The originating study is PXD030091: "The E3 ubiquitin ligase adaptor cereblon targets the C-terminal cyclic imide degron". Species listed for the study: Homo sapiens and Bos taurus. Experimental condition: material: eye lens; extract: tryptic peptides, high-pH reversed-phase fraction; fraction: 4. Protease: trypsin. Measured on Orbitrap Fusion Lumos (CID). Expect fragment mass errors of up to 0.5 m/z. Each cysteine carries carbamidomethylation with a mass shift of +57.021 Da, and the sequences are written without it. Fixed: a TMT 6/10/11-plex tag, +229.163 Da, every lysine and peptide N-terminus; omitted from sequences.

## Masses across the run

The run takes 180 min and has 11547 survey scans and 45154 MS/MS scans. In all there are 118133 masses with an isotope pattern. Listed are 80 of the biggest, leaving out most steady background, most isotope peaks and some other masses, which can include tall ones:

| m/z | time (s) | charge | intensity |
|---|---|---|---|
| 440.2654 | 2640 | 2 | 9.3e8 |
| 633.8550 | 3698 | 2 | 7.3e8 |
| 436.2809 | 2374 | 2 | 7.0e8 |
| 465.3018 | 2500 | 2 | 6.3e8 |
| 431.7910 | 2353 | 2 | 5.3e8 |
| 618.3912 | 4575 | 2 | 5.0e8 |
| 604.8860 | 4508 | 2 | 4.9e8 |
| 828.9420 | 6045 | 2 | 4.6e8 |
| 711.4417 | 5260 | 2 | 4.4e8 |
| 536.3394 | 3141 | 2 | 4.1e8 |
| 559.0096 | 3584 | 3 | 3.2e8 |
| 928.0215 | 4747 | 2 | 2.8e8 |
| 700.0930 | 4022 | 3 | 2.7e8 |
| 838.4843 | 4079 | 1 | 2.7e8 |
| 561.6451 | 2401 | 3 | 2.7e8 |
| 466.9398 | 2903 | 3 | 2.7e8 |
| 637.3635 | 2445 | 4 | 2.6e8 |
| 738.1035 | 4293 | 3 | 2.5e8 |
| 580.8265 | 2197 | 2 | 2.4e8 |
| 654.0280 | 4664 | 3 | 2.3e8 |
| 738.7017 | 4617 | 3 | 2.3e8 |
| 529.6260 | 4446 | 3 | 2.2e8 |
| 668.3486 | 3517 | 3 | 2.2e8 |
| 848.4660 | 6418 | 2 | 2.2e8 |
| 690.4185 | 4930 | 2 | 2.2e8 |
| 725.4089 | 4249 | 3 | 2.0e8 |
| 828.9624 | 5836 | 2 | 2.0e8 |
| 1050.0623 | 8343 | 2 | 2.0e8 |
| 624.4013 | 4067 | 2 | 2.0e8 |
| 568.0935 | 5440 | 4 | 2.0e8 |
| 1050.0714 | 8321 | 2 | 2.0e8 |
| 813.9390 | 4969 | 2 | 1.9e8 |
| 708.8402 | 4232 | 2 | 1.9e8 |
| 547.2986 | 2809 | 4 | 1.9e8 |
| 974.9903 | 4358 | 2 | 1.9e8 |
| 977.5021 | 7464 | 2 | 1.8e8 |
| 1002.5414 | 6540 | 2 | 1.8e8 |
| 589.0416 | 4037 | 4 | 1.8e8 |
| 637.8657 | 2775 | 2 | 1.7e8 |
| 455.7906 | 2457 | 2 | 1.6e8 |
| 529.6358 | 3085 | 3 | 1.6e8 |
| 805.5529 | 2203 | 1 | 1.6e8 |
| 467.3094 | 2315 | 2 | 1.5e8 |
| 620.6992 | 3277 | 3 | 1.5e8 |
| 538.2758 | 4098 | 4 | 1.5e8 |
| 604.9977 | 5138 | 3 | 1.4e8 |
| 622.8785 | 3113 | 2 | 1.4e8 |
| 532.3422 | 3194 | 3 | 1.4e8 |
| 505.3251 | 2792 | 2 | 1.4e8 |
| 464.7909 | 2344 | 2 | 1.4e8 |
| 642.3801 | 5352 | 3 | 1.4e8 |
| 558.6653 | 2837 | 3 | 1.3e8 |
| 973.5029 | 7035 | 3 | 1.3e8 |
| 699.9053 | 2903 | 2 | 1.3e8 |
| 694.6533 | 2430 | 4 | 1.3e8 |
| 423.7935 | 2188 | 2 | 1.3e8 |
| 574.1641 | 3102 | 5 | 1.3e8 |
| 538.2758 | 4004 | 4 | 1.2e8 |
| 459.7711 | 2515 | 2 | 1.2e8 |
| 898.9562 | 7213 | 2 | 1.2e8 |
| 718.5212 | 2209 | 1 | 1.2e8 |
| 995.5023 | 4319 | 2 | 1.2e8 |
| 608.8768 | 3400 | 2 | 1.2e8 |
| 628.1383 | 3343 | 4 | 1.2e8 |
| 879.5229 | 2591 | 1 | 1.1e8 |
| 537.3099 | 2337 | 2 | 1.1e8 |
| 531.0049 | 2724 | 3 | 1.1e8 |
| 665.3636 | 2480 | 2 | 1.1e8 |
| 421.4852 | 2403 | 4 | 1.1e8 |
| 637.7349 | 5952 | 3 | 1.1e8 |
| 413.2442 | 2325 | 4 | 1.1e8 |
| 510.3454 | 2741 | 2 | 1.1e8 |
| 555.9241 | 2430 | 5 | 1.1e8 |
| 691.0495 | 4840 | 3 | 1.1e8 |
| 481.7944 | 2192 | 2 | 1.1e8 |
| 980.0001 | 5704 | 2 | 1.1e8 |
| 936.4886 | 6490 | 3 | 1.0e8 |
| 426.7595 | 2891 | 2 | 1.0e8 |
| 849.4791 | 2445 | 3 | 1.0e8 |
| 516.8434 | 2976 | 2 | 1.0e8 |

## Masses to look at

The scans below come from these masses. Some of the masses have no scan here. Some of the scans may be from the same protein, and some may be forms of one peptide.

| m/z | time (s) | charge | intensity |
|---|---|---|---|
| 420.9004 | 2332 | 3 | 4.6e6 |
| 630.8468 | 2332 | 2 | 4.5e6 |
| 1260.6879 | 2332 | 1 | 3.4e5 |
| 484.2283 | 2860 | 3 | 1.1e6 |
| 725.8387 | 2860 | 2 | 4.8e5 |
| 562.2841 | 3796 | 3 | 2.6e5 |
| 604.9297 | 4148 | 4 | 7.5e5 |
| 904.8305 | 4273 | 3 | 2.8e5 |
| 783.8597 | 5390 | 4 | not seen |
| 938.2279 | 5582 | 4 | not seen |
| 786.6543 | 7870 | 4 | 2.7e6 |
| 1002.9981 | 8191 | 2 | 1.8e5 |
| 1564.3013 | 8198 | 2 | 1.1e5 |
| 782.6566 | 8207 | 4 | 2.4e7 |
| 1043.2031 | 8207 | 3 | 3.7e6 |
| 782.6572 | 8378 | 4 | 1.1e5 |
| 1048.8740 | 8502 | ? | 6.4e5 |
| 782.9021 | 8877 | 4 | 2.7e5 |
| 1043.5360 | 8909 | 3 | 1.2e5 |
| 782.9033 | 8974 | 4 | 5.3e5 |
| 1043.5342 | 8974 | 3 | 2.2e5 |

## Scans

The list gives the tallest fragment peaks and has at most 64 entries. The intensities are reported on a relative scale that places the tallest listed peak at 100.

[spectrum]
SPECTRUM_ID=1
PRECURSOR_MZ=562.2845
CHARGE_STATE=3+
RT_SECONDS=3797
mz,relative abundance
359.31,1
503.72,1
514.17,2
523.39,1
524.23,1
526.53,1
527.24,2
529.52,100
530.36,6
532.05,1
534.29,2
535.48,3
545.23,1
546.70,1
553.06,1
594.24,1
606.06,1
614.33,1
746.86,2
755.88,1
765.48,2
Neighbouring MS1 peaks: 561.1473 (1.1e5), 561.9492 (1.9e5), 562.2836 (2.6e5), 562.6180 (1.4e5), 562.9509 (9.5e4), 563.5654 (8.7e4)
What each peak is: no assignments
Peptide matches: not identified

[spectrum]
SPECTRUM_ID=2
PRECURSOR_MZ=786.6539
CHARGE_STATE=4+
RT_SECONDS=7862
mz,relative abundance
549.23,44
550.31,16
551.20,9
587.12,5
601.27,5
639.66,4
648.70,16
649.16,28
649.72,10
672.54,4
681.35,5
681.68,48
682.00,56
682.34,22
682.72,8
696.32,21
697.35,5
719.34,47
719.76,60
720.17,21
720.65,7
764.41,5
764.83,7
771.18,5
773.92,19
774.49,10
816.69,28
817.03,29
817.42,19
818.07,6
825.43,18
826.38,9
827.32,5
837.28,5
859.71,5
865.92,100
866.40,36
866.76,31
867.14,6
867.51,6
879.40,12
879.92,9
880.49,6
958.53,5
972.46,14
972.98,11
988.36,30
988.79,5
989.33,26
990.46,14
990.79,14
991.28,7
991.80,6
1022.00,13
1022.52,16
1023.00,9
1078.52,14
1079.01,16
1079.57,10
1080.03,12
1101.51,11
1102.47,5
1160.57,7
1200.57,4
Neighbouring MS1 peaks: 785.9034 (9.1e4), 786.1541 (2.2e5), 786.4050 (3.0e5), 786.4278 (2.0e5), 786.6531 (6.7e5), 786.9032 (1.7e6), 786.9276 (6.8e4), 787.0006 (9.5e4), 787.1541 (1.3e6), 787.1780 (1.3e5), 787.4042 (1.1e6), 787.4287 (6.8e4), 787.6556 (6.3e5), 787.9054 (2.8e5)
What each peak is: y4+ (549.23); y5+ +M[Oxidation] (696.32); y6+ +E (825.43); y7+ +Y (988.36); y8+ +L (1101.51); y9+ +V (1200.57); b13++ (879.40); b14++ +W (972.46); b15++ +V (1022.52); b15+++ (682.00); b16++ +L (1079.01); b16+++ (719.76); b17+++ +Y (773.92); b18+++ +E (817.03); b19+++ +M[Oxidation] (865.92); b22+++ +PNY (990.79); b4-H2O+ (681.35); b4-NH3+ (682.34); y4+ isotope (550.31); y5+ isotope (697.35); y6+ isotope (826.38); y8+ isotope (1102.47)
Peptide matches:
1. LNELHSLHVLEGWWVLYEM[Oxidation]PNYR 90%
Protein: Crystallin, gamma A (CRYGA, A0A452DIQ3)

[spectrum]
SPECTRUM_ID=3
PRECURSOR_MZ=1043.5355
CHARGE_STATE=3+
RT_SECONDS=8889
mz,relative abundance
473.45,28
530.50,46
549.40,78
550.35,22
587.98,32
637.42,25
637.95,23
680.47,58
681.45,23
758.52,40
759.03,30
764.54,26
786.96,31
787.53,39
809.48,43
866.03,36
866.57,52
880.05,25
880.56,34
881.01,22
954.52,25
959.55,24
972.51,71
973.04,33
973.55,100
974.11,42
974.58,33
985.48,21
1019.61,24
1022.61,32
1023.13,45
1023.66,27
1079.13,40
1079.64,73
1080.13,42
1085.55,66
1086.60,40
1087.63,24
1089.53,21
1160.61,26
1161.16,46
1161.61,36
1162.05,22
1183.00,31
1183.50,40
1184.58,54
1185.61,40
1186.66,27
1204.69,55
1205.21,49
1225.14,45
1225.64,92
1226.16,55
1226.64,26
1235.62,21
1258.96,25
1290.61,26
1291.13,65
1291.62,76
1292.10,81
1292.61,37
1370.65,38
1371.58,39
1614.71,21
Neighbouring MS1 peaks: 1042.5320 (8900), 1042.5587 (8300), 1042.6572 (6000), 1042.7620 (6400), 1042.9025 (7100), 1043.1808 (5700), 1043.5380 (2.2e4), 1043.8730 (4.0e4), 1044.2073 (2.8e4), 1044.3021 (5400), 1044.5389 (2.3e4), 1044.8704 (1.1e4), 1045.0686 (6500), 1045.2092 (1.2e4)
Relative to scan 2, this peptide measures about 15.00 Da lighter. Shared peaks include scan 2's b15++, b16++ and y4+.
What each peak is: y4+ (549.40); y5+ +M (680.47); y6+ +E (809.48); y7+ +Y (972.51); y8+ +L (1085.55); y9+ +V (1184.58); y10+ +W (1370.65); b8++ (587.98); b9++ +V (637.42); b11++ +LE (758.52); b12++ +G (786.96); b13++ +W (880.05); b14++ +W (973.04); b15++ +V (1022.61); b16++ +L (1079.13); b17++ +Y (1160.61); b18++ +E (1225.64); b19++ +M (1291.13); y7-H2O+ (954.52); b7-H2O+ (1019.61); y4+ isotope (550.35); y5+ isotope (681.45); y8+ isotope (1086.60); y9+ isotope (1185.61); y10+ isotope (1371.58)
Peptide matches:
1. LN[Deamidated]ELHSLHVLEGWWVLYEMPNYR 80%
Protein: Crystallin, gamma A (CRYGA, A0A452DIQ3), if the peptide is right

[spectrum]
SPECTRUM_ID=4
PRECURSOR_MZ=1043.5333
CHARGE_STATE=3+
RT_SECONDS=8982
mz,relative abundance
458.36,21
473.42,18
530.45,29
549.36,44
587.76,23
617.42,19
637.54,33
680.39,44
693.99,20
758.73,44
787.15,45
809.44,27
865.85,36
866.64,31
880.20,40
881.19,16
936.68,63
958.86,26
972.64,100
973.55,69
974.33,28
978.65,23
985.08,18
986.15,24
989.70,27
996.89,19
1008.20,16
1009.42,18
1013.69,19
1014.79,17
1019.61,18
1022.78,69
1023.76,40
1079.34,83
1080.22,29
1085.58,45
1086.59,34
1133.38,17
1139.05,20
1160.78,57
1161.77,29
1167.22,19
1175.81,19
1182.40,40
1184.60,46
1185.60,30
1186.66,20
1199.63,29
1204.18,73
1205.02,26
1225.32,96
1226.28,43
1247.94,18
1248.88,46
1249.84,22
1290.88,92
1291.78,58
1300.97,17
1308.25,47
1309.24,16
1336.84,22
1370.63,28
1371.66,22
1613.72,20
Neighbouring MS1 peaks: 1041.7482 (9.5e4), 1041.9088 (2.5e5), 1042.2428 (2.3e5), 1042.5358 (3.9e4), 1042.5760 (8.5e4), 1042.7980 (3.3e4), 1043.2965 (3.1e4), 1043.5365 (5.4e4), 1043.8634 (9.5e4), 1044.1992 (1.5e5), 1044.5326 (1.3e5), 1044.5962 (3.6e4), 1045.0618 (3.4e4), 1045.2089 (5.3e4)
Relative to scan 2, the neutral mass is about 15.01 Da lighter. Recurring here: scan 2's b15++, b16++ and y4+.
What each peak is: y4+ (549.36); y5+ +M (680.39); y6+ +E (809.44); y8+ +LY (1085.58); y9+ +V (1184.60); y10+ +W (1370.63); y12+ +GW (1613.72); b2+ +LN[Deamidated] (458.36); b9++ (637.54); b10++ +L (693.99); b11++ +E (758.73); b12++ +G (787.15); b13++ +W (880.20); b15++ +WV (1022.78); b16++ +L (1079.34); b17++ +Y (1160.78); b18++ +E (1225.32); b19++ +M (1290.88); b7-H2O+ (1019.61); b15-H2O++ (1013.69); y8+ isotope (1086.59); y9+ isotope (1185.60); y10+ isotope (1371.66)
Peptide matches:
1. LN[Deamidated]ELHSLHVLEGWWVLYEMPNYR 85%
Protein: Crystallin, gamma A (CRYGA, A0A452DIQ3)

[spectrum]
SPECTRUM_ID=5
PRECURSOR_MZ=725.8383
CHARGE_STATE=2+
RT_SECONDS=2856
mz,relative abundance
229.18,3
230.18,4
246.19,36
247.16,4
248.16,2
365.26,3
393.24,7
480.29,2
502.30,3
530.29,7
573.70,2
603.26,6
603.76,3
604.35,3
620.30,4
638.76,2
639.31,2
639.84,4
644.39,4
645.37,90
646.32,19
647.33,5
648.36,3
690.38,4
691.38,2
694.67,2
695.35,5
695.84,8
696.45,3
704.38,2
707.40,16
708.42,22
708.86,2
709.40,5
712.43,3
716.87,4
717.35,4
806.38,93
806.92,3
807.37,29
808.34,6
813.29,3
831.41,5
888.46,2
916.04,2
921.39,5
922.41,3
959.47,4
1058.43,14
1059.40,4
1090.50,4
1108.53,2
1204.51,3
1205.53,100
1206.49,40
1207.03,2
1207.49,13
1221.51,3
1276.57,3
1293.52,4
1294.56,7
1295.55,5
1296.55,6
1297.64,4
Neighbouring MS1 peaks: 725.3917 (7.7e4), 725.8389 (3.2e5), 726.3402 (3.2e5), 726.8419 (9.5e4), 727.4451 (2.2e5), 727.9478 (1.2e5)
What each peak is: y2+ +AR (246.19); y6+ (620.30); y7+ +W (806.38); y8+ +D (921.39); y9+ +H (1058.43); b1+ +Y (393.24); b2+ +H (530.29); b3+ +D (645.37); b4+ +W (831.41); b5+ +G (888.46); b6+ +A (959.47); b7+ +M (1090.50); b8+ +D (1205.53); b9+ +A (1276.57); y2-NH3+ (229.18); a1+ (365.26); a2+ (502.30); p-H2O++ (716.87); b3+ isotope (646.32); y8+ isotope (922.41); y9+ isotope (1059.40); b8+ isotope (1206.49)
Peptide matches:
1. YHDWGAMDAR 99%
Protein: Crystallin, gamma A (CRYGA, A0A452DIQ3)

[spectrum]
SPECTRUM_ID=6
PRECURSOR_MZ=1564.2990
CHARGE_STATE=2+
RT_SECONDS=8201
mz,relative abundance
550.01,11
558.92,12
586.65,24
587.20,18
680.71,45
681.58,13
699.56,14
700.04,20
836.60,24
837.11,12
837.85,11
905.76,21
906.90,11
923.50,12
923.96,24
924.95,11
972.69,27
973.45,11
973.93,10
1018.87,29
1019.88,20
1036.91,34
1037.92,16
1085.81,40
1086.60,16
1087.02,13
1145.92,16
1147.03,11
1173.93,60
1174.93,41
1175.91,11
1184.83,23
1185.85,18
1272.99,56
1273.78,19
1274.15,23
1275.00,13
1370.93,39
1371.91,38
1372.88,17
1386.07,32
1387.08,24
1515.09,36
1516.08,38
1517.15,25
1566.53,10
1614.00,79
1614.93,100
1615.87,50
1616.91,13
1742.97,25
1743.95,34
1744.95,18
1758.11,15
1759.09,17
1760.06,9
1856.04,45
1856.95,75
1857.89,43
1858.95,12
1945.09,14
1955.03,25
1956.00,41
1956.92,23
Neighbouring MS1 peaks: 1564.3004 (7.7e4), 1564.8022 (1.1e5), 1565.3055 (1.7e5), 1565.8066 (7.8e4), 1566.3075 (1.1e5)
Relative to scan 4, this peptide measures about 0.99 Da lighter. Shared peaks include that scan's y5+, y8+, y9+, y10+ and y12+.
What each peak is: y5+ (680.71); y7+ +YE (972.69); y8+ +L (1085.81); y9+ +V (1184.83); y10+ +W (1370.93); y12+ +GW (1614.00); y13+ +E (1742.97); y14+ +L (1856.04); b3+ +LNE (586.65); b4+ +L (699.56); b5+ +H (836.60); b7+ +SL (1036.91); b8+ +H (1173.93); b9+ +V (1272.99); b10+ +L (1386.07); b11+ +E (1515.09); b13+ +GW (1758.11); b6-H2O+ (905.76); b7-H2O+ (1018.87); a8+ (1145.92); b6-H2O+ isotope (906.90); b7+ isotope (1037.92); b8+ isotope (1174.93); y9+ isotope (1185.85); y10+ isotope (1371.91); b10+ isotope (1387.08); b11+ isotope (1516.08); b13+ isotope (1759.09)
Peptide matches:
1. LNELHSLHVLEGWWVLYEMPNYR 99%
Protein: Crystallin, gamma A (CRYGA, A0A452DIQ3)

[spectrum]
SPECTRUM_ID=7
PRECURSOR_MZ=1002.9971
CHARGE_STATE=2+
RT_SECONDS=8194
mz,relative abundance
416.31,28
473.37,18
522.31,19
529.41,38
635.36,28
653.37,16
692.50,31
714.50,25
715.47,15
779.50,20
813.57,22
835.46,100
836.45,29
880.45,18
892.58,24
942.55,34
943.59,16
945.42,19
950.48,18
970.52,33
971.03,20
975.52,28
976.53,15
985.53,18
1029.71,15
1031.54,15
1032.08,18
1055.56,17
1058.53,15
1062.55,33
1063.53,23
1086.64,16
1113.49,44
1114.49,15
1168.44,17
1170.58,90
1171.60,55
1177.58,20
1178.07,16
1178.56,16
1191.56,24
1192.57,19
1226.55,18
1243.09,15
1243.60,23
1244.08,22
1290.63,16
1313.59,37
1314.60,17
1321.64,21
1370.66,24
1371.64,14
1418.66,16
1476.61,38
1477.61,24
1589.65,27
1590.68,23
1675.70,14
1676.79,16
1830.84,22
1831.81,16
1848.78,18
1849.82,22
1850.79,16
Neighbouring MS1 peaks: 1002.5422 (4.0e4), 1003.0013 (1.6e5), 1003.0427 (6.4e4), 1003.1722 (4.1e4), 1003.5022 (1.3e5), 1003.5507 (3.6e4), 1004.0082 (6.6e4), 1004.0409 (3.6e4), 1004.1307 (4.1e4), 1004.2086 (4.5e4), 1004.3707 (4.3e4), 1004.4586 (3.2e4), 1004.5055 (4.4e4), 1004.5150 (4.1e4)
What each peak is: y5+ (635.36); y7+ +AE (835.46); y8+ +D (950.48); y9+ +Y (1113.49); y10+ +L (1226.55); y11+ +S (1313.59); y12+ +Y (1476.61); y13+ +L (1589.65); b1+ +W (416.31); b2+ +L (529.41); b3+ +Y (692.50); b4+ +S (779.50); b5+ +L (892.58); b6+ +Y (1055.56); b7+ +D (1170.58); b9+ +AE (1370.66); b13+ (1830.84); y7+ isotope (836.45); y9+ isotope (1114.49); b7+ isotope (1171.60); y11+ isotope (1314.60); b9+ isotope (1371.64); y12+ isotope (1477.61); y13+ isotope (1590.68); b13+ isotope (1831.81)
Peptide matches:
1. WLYSLYDAETLMDR 99%
Protein: Protein cereblon (CRBN, Q0P564)

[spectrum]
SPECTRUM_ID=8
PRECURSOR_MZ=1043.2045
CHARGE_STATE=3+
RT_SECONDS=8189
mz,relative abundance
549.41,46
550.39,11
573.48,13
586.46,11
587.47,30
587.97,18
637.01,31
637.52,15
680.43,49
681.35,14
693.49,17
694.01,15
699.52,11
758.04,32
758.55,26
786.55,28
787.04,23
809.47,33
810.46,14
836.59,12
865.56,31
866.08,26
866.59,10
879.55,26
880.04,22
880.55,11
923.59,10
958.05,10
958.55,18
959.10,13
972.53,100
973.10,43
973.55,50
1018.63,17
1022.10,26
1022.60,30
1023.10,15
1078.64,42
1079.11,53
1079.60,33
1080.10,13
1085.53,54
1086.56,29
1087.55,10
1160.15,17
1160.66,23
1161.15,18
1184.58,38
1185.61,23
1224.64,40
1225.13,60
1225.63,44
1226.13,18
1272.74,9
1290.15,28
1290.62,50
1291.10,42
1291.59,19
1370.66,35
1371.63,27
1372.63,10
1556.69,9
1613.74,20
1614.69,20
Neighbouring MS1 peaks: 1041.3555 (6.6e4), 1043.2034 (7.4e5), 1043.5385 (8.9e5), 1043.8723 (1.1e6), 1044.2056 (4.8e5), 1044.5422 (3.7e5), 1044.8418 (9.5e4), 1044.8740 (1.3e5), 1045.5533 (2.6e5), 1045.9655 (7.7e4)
The same neutral mass as scan 6, at another charge and at about the same time. Recurring here: that scan's b5+, b9+, y5+, y7+, y8+, y9+, y10+ and y12+.
What each peak is: y4+ (549.41); y5+ +M (680.43); y6+ +E (809.47); y7+ +Y (972.53); y8+ +L (1085.53); y9+ +V (1184.58); y10+ +W (1370.66); y11+ +W (1556.69); y12+ +G (1613.74); b3+ +LNE (586.46); b4+ +L (699.52); b5+ +H (836.59); b6+ +S (923.59); b8++ +LH (587.47); b9+ +V (1272.74); b9++ (637.01); b10++ +L (693.49); b11++ +E (758.04); b12++ +G (786.55); b13++ +W (879.55); b15++ +WV (1022.10); b16++ +L (1078.64); b17++ +Y (1160.15); b18++ +E (1225.13); b19++ +M (1290.62); b7-H2O+ (1018.63); y4+ isotope (550.39); y5+ isotope (681.35); y6+ isotope (810.46); y8+ isotope (1086.56); y9+ isotope (1185.61); y10+ isotope (1371.63); y12+ isotope (1614.69)
Peptide matches:
1. LNELHSLHVLEGWWVLYEMPNYR 99%
Protein: Crystallin, gamma A (CRYGA, A0A452DIQ3)

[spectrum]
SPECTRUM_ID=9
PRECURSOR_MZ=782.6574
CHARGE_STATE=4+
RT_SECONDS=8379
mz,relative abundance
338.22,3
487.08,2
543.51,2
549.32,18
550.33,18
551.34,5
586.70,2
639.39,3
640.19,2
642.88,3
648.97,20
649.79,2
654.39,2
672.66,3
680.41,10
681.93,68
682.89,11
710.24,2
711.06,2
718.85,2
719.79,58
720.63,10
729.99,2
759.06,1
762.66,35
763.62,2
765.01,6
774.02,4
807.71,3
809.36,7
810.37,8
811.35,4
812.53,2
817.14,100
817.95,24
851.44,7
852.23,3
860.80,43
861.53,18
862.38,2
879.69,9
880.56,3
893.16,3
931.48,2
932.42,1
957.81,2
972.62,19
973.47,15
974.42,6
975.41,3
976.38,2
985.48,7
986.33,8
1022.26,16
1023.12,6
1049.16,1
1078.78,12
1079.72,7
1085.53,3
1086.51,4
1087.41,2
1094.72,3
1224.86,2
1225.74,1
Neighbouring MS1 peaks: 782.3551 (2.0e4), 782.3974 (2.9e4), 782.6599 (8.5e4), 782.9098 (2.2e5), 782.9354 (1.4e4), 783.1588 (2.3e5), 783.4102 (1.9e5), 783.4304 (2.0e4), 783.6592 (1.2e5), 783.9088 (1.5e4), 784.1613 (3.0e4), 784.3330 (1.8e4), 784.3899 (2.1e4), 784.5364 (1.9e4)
Same neutral mass as scan 8, at another charge, but 3 min later. Recurring here: that scan's b13++, b15++, b16++, y4+, y5+, y6+ and y8+.
What each peak is: y2+ +YR (338.22); y4+ +PN (549.32); y5+ +M (680.41); y6+ +E (809.36); y8+ +LY (1085.53); y12++ (807.71); y18+++ (765.01); b13++ (879.69); b14+++ +W (648.97); b15++ +V (1022.26); b15+++ (681.93); b16++ +L (1078.78); b16+++ (719.79); b18+++ +YE (817.14); b19+++ +M (860.80); y7+ or b14++ (972.62)
Peptide matches:
1. LNELHSLHVLEGWWVLYEMPNYR 99%
Protein: Crystallin, gamma A (CRYGA, A0A452DIQ3)

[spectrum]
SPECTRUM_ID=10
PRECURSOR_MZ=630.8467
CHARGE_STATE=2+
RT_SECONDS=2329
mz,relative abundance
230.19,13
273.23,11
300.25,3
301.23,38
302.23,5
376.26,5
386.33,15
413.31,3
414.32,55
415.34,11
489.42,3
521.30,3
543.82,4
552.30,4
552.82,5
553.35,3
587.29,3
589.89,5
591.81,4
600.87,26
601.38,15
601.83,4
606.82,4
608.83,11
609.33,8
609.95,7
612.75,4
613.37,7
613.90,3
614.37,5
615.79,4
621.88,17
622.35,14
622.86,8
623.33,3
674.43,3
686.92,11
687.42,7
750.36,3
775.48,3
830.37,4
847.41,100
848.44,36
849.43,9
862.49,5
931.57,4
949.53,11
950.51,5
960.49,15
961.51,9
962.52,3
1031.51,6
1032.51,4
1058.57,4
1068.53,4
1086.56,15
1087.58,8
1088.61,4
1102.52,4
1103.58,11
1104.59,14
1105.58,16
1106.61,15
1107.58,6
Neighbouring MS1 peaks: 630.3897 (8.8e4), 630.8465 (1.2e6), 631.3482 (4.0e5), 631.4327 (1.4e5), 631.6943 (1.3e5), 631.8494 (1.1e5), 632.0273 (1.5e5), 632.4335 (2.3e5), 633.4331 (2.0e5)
What each peak is: y5+ (587.29); y6+ +Y (750.36); y7+ +P (847.41); y8+ +I (960.49); b1+ +A (301.23); b2+ +I (414.32); b4+ +PY (674.43); b5+ +T (775.48); b6+ +S (862.49); b7+ +S (949.53); b8+ +H (1086.56); y7-NH3+ (830.37); b7-H2O+ (931.57); b8-H2O+ (1068.53); a1+ (273.23); a2+ (386.33); a8+ (1058.57); p-H2O++ (621.88); b2+ isotope (415.34); y7+ isotope (848.44); b7+ isotope (950.51); y8+ isotope (961.51); b8+ isotope (1087.58)
Peptide matches:
1. AIPYTSSHR 99%
Protein: Crystallin, gamma A (CRYGA, A0A452DIQ3)

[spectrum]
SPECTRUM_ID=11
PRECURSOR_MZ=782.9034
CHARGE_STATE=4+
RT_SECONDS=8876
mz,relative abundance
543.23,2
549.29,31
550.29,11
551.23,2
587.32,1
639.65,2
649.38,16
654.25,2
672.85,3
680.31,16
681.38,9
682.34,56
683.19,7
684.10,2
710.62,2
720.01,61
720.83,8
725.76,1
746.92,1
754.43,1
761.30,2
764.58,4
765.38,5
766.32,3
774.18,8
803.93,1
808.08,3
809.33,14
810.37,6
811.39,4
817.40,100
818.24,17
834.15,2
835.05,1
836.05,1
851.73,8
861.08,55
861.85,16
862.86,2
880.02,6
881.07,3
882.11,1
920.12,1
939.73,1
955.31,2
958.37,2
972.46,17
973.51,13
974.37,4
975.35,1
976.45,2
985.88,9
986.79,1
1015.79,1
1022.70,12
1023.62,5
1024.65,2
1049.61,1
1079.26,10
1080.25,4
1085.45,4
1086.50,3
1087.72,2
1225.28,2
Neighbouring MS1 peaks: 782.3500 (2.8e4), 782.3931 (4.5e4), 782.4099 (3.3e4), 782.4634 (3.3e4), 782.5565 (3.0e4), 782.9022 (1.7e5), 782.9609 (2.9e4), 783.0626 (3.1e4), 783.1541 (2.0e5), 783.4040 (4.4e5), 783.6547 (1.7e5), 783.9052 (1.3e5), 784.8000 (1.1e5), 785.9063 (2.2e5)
Same neutral mass as scan 4, at another charge, but 2 min earlier. Recurring here: scan 4's b13++, b15++, b16++, b18++, y4+, y5+, y6+ and y8+.
What each peak is: y4+ (549.29); y5+ +M (680.31); y6+ +E (809.33); y7+ +Y (972.46); y8+ +L (1085.45); b13++ (880.02); b14+++ +W (649.38); b15++ +V (1022.70); b16++ +L (1079.26); b16+++ (720.01); b17+++ +Y (774.18); b18++ +E (1225.28); b18+++ (817.40); b19+++ +M (861.08); b22+++ +PNY (985.88); b15+++ or b4-H2O+ (682.34); y4+ isotope (550.29); y5+ isotope (681.38); y6+ isotope (810.37); y7+ isotope (973.51); y8+ isotope (1086.50)
Peptide matches:
1. LN[Deamidated]ELHSLHVLEGWWVLYEMPNYR 75%
2. LNELHSLHVLEGWWVLYEMPNYR at M+1 5%
The extra dalton could be deamidation or an isotope peak.
Protein: Crystallin, gamma A (CRYGA, A0A452DIQ3), if the peptide is right

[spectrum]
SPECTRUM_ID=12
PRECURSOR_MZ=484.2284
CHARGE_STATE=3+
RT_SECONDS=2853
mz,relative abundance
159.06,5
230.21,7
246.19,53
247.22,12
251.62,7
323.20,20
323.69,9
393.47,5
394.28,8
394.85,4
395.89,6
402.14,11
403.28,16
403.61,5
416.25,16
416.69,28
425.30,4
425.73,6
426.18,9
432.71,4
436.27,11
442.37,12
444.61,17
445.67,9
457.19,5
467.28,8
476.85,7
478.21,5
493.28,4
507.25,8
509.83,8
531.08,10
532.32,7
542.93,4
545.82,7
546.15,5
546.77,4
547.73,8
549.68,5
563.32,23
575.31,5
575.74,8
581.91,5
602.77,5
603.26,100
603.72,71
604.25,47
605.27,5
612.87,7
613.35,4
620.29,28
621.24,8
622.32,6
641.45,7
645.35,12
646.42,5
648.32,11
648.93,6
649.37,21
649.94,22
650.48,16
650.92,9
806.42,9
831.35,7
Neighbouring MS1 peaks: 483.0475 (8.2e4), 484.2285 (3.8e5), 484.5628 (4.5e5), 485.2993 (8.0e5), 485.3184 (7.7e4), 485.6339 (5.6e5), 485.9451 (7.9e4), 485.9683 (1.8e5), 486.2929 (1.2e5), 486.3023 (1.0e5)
Same neutral mass as scan 5, at another charge and at about the same time. Recurring here: that scan's b3+, b4+, y2+, y6+ and y7+.
What each peak is: y2+ +AR (246.19); y5+ +AMD (563.32); y6+ +G (620.29); y7+ +W (806.42); b3+ +YHD (645.35); b3++ (323.20); b4+ +W (831.35); b4++ (416.69); b5++ +G (444.61); b7++ +AM (545.82); b8++ +D (603.26); W immonium (159.06); y6+ isotope (621.24); b3+ isotope (646.42)
Peptide matches:
1. YHDWGAMDAR 99%
Protein: Crystallin, gamma A (CRYGA, A0A452DIQ3)

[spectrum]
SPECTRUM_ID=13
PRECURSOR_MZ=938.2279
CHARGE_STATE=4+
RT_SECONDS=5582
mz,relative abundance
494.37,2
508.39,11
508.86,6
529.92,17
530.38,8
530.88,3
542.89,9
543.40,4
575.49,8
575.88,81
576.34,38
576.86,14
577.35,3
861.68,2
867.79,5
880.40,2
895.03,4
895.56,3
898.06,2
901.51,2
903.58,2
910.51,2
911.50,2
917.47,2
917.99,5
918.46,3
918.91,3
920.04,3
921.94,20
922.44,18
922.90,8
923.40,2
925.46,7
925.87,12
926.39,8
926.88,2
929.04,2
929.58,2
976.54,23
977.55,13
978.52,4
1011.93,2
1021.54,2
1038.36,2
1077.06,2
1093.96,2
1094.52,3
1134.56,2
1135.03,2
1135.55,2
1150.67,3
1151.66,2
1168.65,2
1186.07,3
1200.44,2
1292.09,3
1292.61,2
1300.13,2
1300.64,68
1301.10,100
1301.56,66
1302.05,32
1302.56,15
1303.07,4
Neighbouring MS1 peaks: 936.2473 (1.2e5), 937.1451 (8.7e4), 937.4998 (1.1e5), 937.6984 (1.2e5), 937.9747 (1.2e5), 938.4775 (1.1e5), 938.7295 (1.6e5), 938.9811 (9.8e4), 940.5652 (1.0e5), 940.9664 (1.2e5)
What each peak is: no assignments
Peptide matches: no confident match

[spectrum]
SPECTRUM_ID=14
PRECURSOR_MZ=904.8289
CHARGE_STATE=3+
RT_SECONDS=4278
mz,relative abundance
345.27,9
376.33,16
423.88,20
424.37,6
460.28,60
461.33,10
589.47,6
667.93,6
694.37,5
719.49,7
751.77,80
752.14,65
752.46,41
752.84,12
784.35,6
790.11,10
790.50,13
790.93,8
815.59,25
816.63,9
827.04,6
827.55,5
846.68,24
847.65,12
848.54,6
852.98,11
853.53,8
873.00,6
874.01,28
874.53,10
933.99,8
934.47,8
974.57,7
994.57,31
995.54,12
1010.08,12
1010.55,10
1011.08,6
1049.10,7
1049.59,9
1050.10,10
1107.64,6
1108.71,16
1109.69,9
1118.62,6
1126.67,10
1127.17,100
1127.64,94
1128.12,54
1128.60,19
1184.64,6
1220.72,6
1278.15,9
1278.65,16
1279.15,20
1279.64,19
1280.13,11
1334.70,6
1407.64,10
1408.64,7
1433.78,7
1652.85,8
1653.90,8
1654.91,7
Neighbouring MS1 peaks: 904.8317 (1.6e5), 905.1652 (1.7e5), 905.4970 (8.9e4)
What each peak is: no assignments
Peptide matches: unidentified

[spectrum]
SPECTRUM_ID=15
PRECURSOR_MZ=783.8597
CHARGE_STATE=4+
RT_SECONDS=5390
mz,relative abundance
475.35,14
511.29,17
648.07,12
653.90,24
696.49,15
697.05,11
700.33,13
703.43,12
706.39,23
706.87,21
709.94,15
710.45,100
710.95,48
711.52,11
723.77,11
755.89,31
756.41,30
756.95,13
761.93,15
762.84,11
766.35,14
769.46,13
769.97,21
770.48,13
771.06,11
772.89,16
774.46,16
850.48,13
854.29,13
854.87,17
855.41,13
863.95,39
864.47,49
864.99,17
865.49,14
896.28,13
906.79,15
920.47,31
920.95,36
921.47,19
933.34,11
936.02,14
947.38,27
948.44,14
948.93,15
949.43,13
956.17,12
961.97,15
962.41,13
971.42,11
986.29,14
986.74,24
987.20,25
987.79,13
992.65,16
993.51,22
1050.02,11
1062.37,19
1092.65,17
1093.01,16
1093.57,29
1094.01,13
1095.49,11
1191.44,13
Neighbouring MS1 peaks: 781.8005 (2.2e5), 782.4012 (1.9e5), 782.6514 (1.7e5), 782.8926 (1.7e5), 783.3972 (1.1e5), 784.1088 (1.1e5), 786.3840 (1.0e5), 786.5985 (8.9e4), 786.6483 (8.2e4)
What each peak is: y5+ (700.33); y7+ +CS (947.38); y8+ +D (1062.37); y9+ +E (1191.44); b6++ (511.29); b10++ (706.39); b11++ +V (755.89); b13++ +SE (863.95); b14++ +L (920.95); b17++ +TED (1093.01); b4-NH3+ (774.46); y7+ isotope (948.44)
Peptide matches:
1. LYERDDYGGLVSELTEDCSCIHDR at M+1 99%
Protein: Crystallin, gamma A (CRYGA, A0A452DIQ3)

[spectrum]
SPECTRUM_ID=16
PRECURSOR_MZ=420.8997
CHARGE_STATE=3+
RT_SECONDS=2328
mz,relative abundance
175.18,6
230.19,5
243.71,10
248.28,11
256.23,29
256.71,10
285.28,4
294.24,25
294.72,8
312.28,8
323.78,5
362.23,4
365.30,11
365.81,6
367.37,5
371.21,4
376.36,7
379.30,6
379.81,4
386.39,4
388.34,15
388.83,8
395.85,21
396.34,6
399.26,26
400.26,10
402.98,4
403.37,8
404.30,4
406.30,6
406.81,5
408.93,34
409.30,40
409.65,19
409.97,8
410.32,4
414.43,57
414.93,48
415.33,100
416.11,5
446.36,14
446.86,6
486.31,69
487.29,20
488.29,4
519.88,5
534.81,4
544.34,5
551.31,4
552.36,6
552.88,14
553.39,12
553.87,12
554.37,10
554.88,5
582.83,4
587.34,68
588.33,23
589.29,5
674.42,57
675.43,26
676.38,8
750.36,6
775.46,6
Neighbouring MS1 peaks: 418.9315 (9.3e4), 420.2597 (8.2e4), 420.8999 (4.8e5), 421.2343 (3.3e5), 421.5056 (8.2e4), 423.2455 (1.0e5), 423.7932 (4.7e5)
The same neutral mass as scan 10, at another charge and at about the same time. Recurring here: that scan's b2+, b4+, b5+, y5+ and y6+.
What each peak is: y1+ +R (175.18); y2+ +H (312.28); y3+ +S (399.26); y4+ +S (486.31); y4++ (243.71); y5+ +T (587.34); y6+ +Y (750.36); b2+ +AI (414.43); b3++ +P (256.23); b4+ +Y (674.42); b5+ +T (775.46); b5++ (388.34); b2-H2O+ (396.34); a2+ (386.39); y5++ or y2-H2O+ (294.24); p-H2O+++ (414.93); y4+ isotope (487.29); y5+ isotope (588.33); b4+ isotope (675.43)
Peptide matches:
1. AIPYTSSHR 99%
Protein: Crystallin, gamma A (CRYGA, A0A452DIQ3)

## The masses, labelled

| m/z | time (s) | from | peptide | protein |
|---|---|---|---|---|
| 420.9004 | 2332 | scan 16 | AIPYTSSHR | CRYGA |
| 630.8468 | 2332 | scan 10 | AIPYTSSHR | CRYGA |
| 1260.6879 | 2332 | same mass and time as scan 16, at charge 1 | AIPYTSSHR | CRYGA |
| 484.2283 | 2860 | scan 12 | YHDWGAMDAR | CRYGA |
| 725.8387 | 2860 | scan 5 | YHDWGAMDAR | CRYGA |
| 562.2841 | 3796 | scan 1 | unknown | - |
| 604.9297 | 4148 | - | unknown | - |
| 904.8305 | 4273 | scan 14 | unknown | - |
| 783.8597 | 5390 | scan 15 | LYERDDYGGLVSELTEDCSCIHDR at M+1 | CRYGA |
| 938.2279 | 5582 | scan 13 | unknown | - |
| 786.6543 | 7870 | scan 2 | LNELHSLHVLEGWWVLYEM[Oxidation]PNYR | CRYGA |
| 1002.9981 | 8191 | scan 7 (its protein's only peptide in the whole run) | WLYSLYDAETLMDR | CRBN (rests on one peptide) |
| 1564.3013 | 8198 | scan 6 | LNELHSLHVLEGWWVLYEMPNYR | CRYGA |
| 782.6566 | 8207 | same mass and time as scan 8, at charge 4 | LNELHSLHVLEGWWVLYEMPNYR | CRYGA |
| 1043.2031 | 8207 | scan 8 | LNELHSLHVLEGWWVLYEMPNYR | CRYGA |
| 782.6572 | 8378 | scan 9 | LNELHSLHVLEGWWVLYEMPNYR | CRYGA |
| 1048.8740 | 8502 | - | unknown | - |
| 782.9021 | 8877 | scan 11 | LN[Deamidated]ELHSLHVLEGWWVLYEMPNYR (uncertain) | CRYGA, if the peptide is right |
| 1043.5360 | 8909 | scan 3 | LN[Deamidated]ELHSLHVLEGWWVLYEMPNYR (uncertain) | CRYGA, if the peptide is right |
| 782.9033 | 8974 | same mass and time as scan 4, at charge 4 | LN[Deamidated]ELHSLHVLEGWWVLYEMPNYR | CRYGA |
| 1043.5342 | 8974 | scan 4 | LN[Deamidated]ELHSLHVLEGWWVLYEMPNYR | CRYGA |

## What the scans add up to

- Scans 2, 4, 5, 6, 8, 9, 10, 12, 15 and 16: 4 peptides of Crystallin, gamma A (CRYGA, A0A452DIQ3). These scans cover residues 81-89, 92-115, 118-140 and 154-163 of its 174 residues. Scans 3 and 11 may belong here too.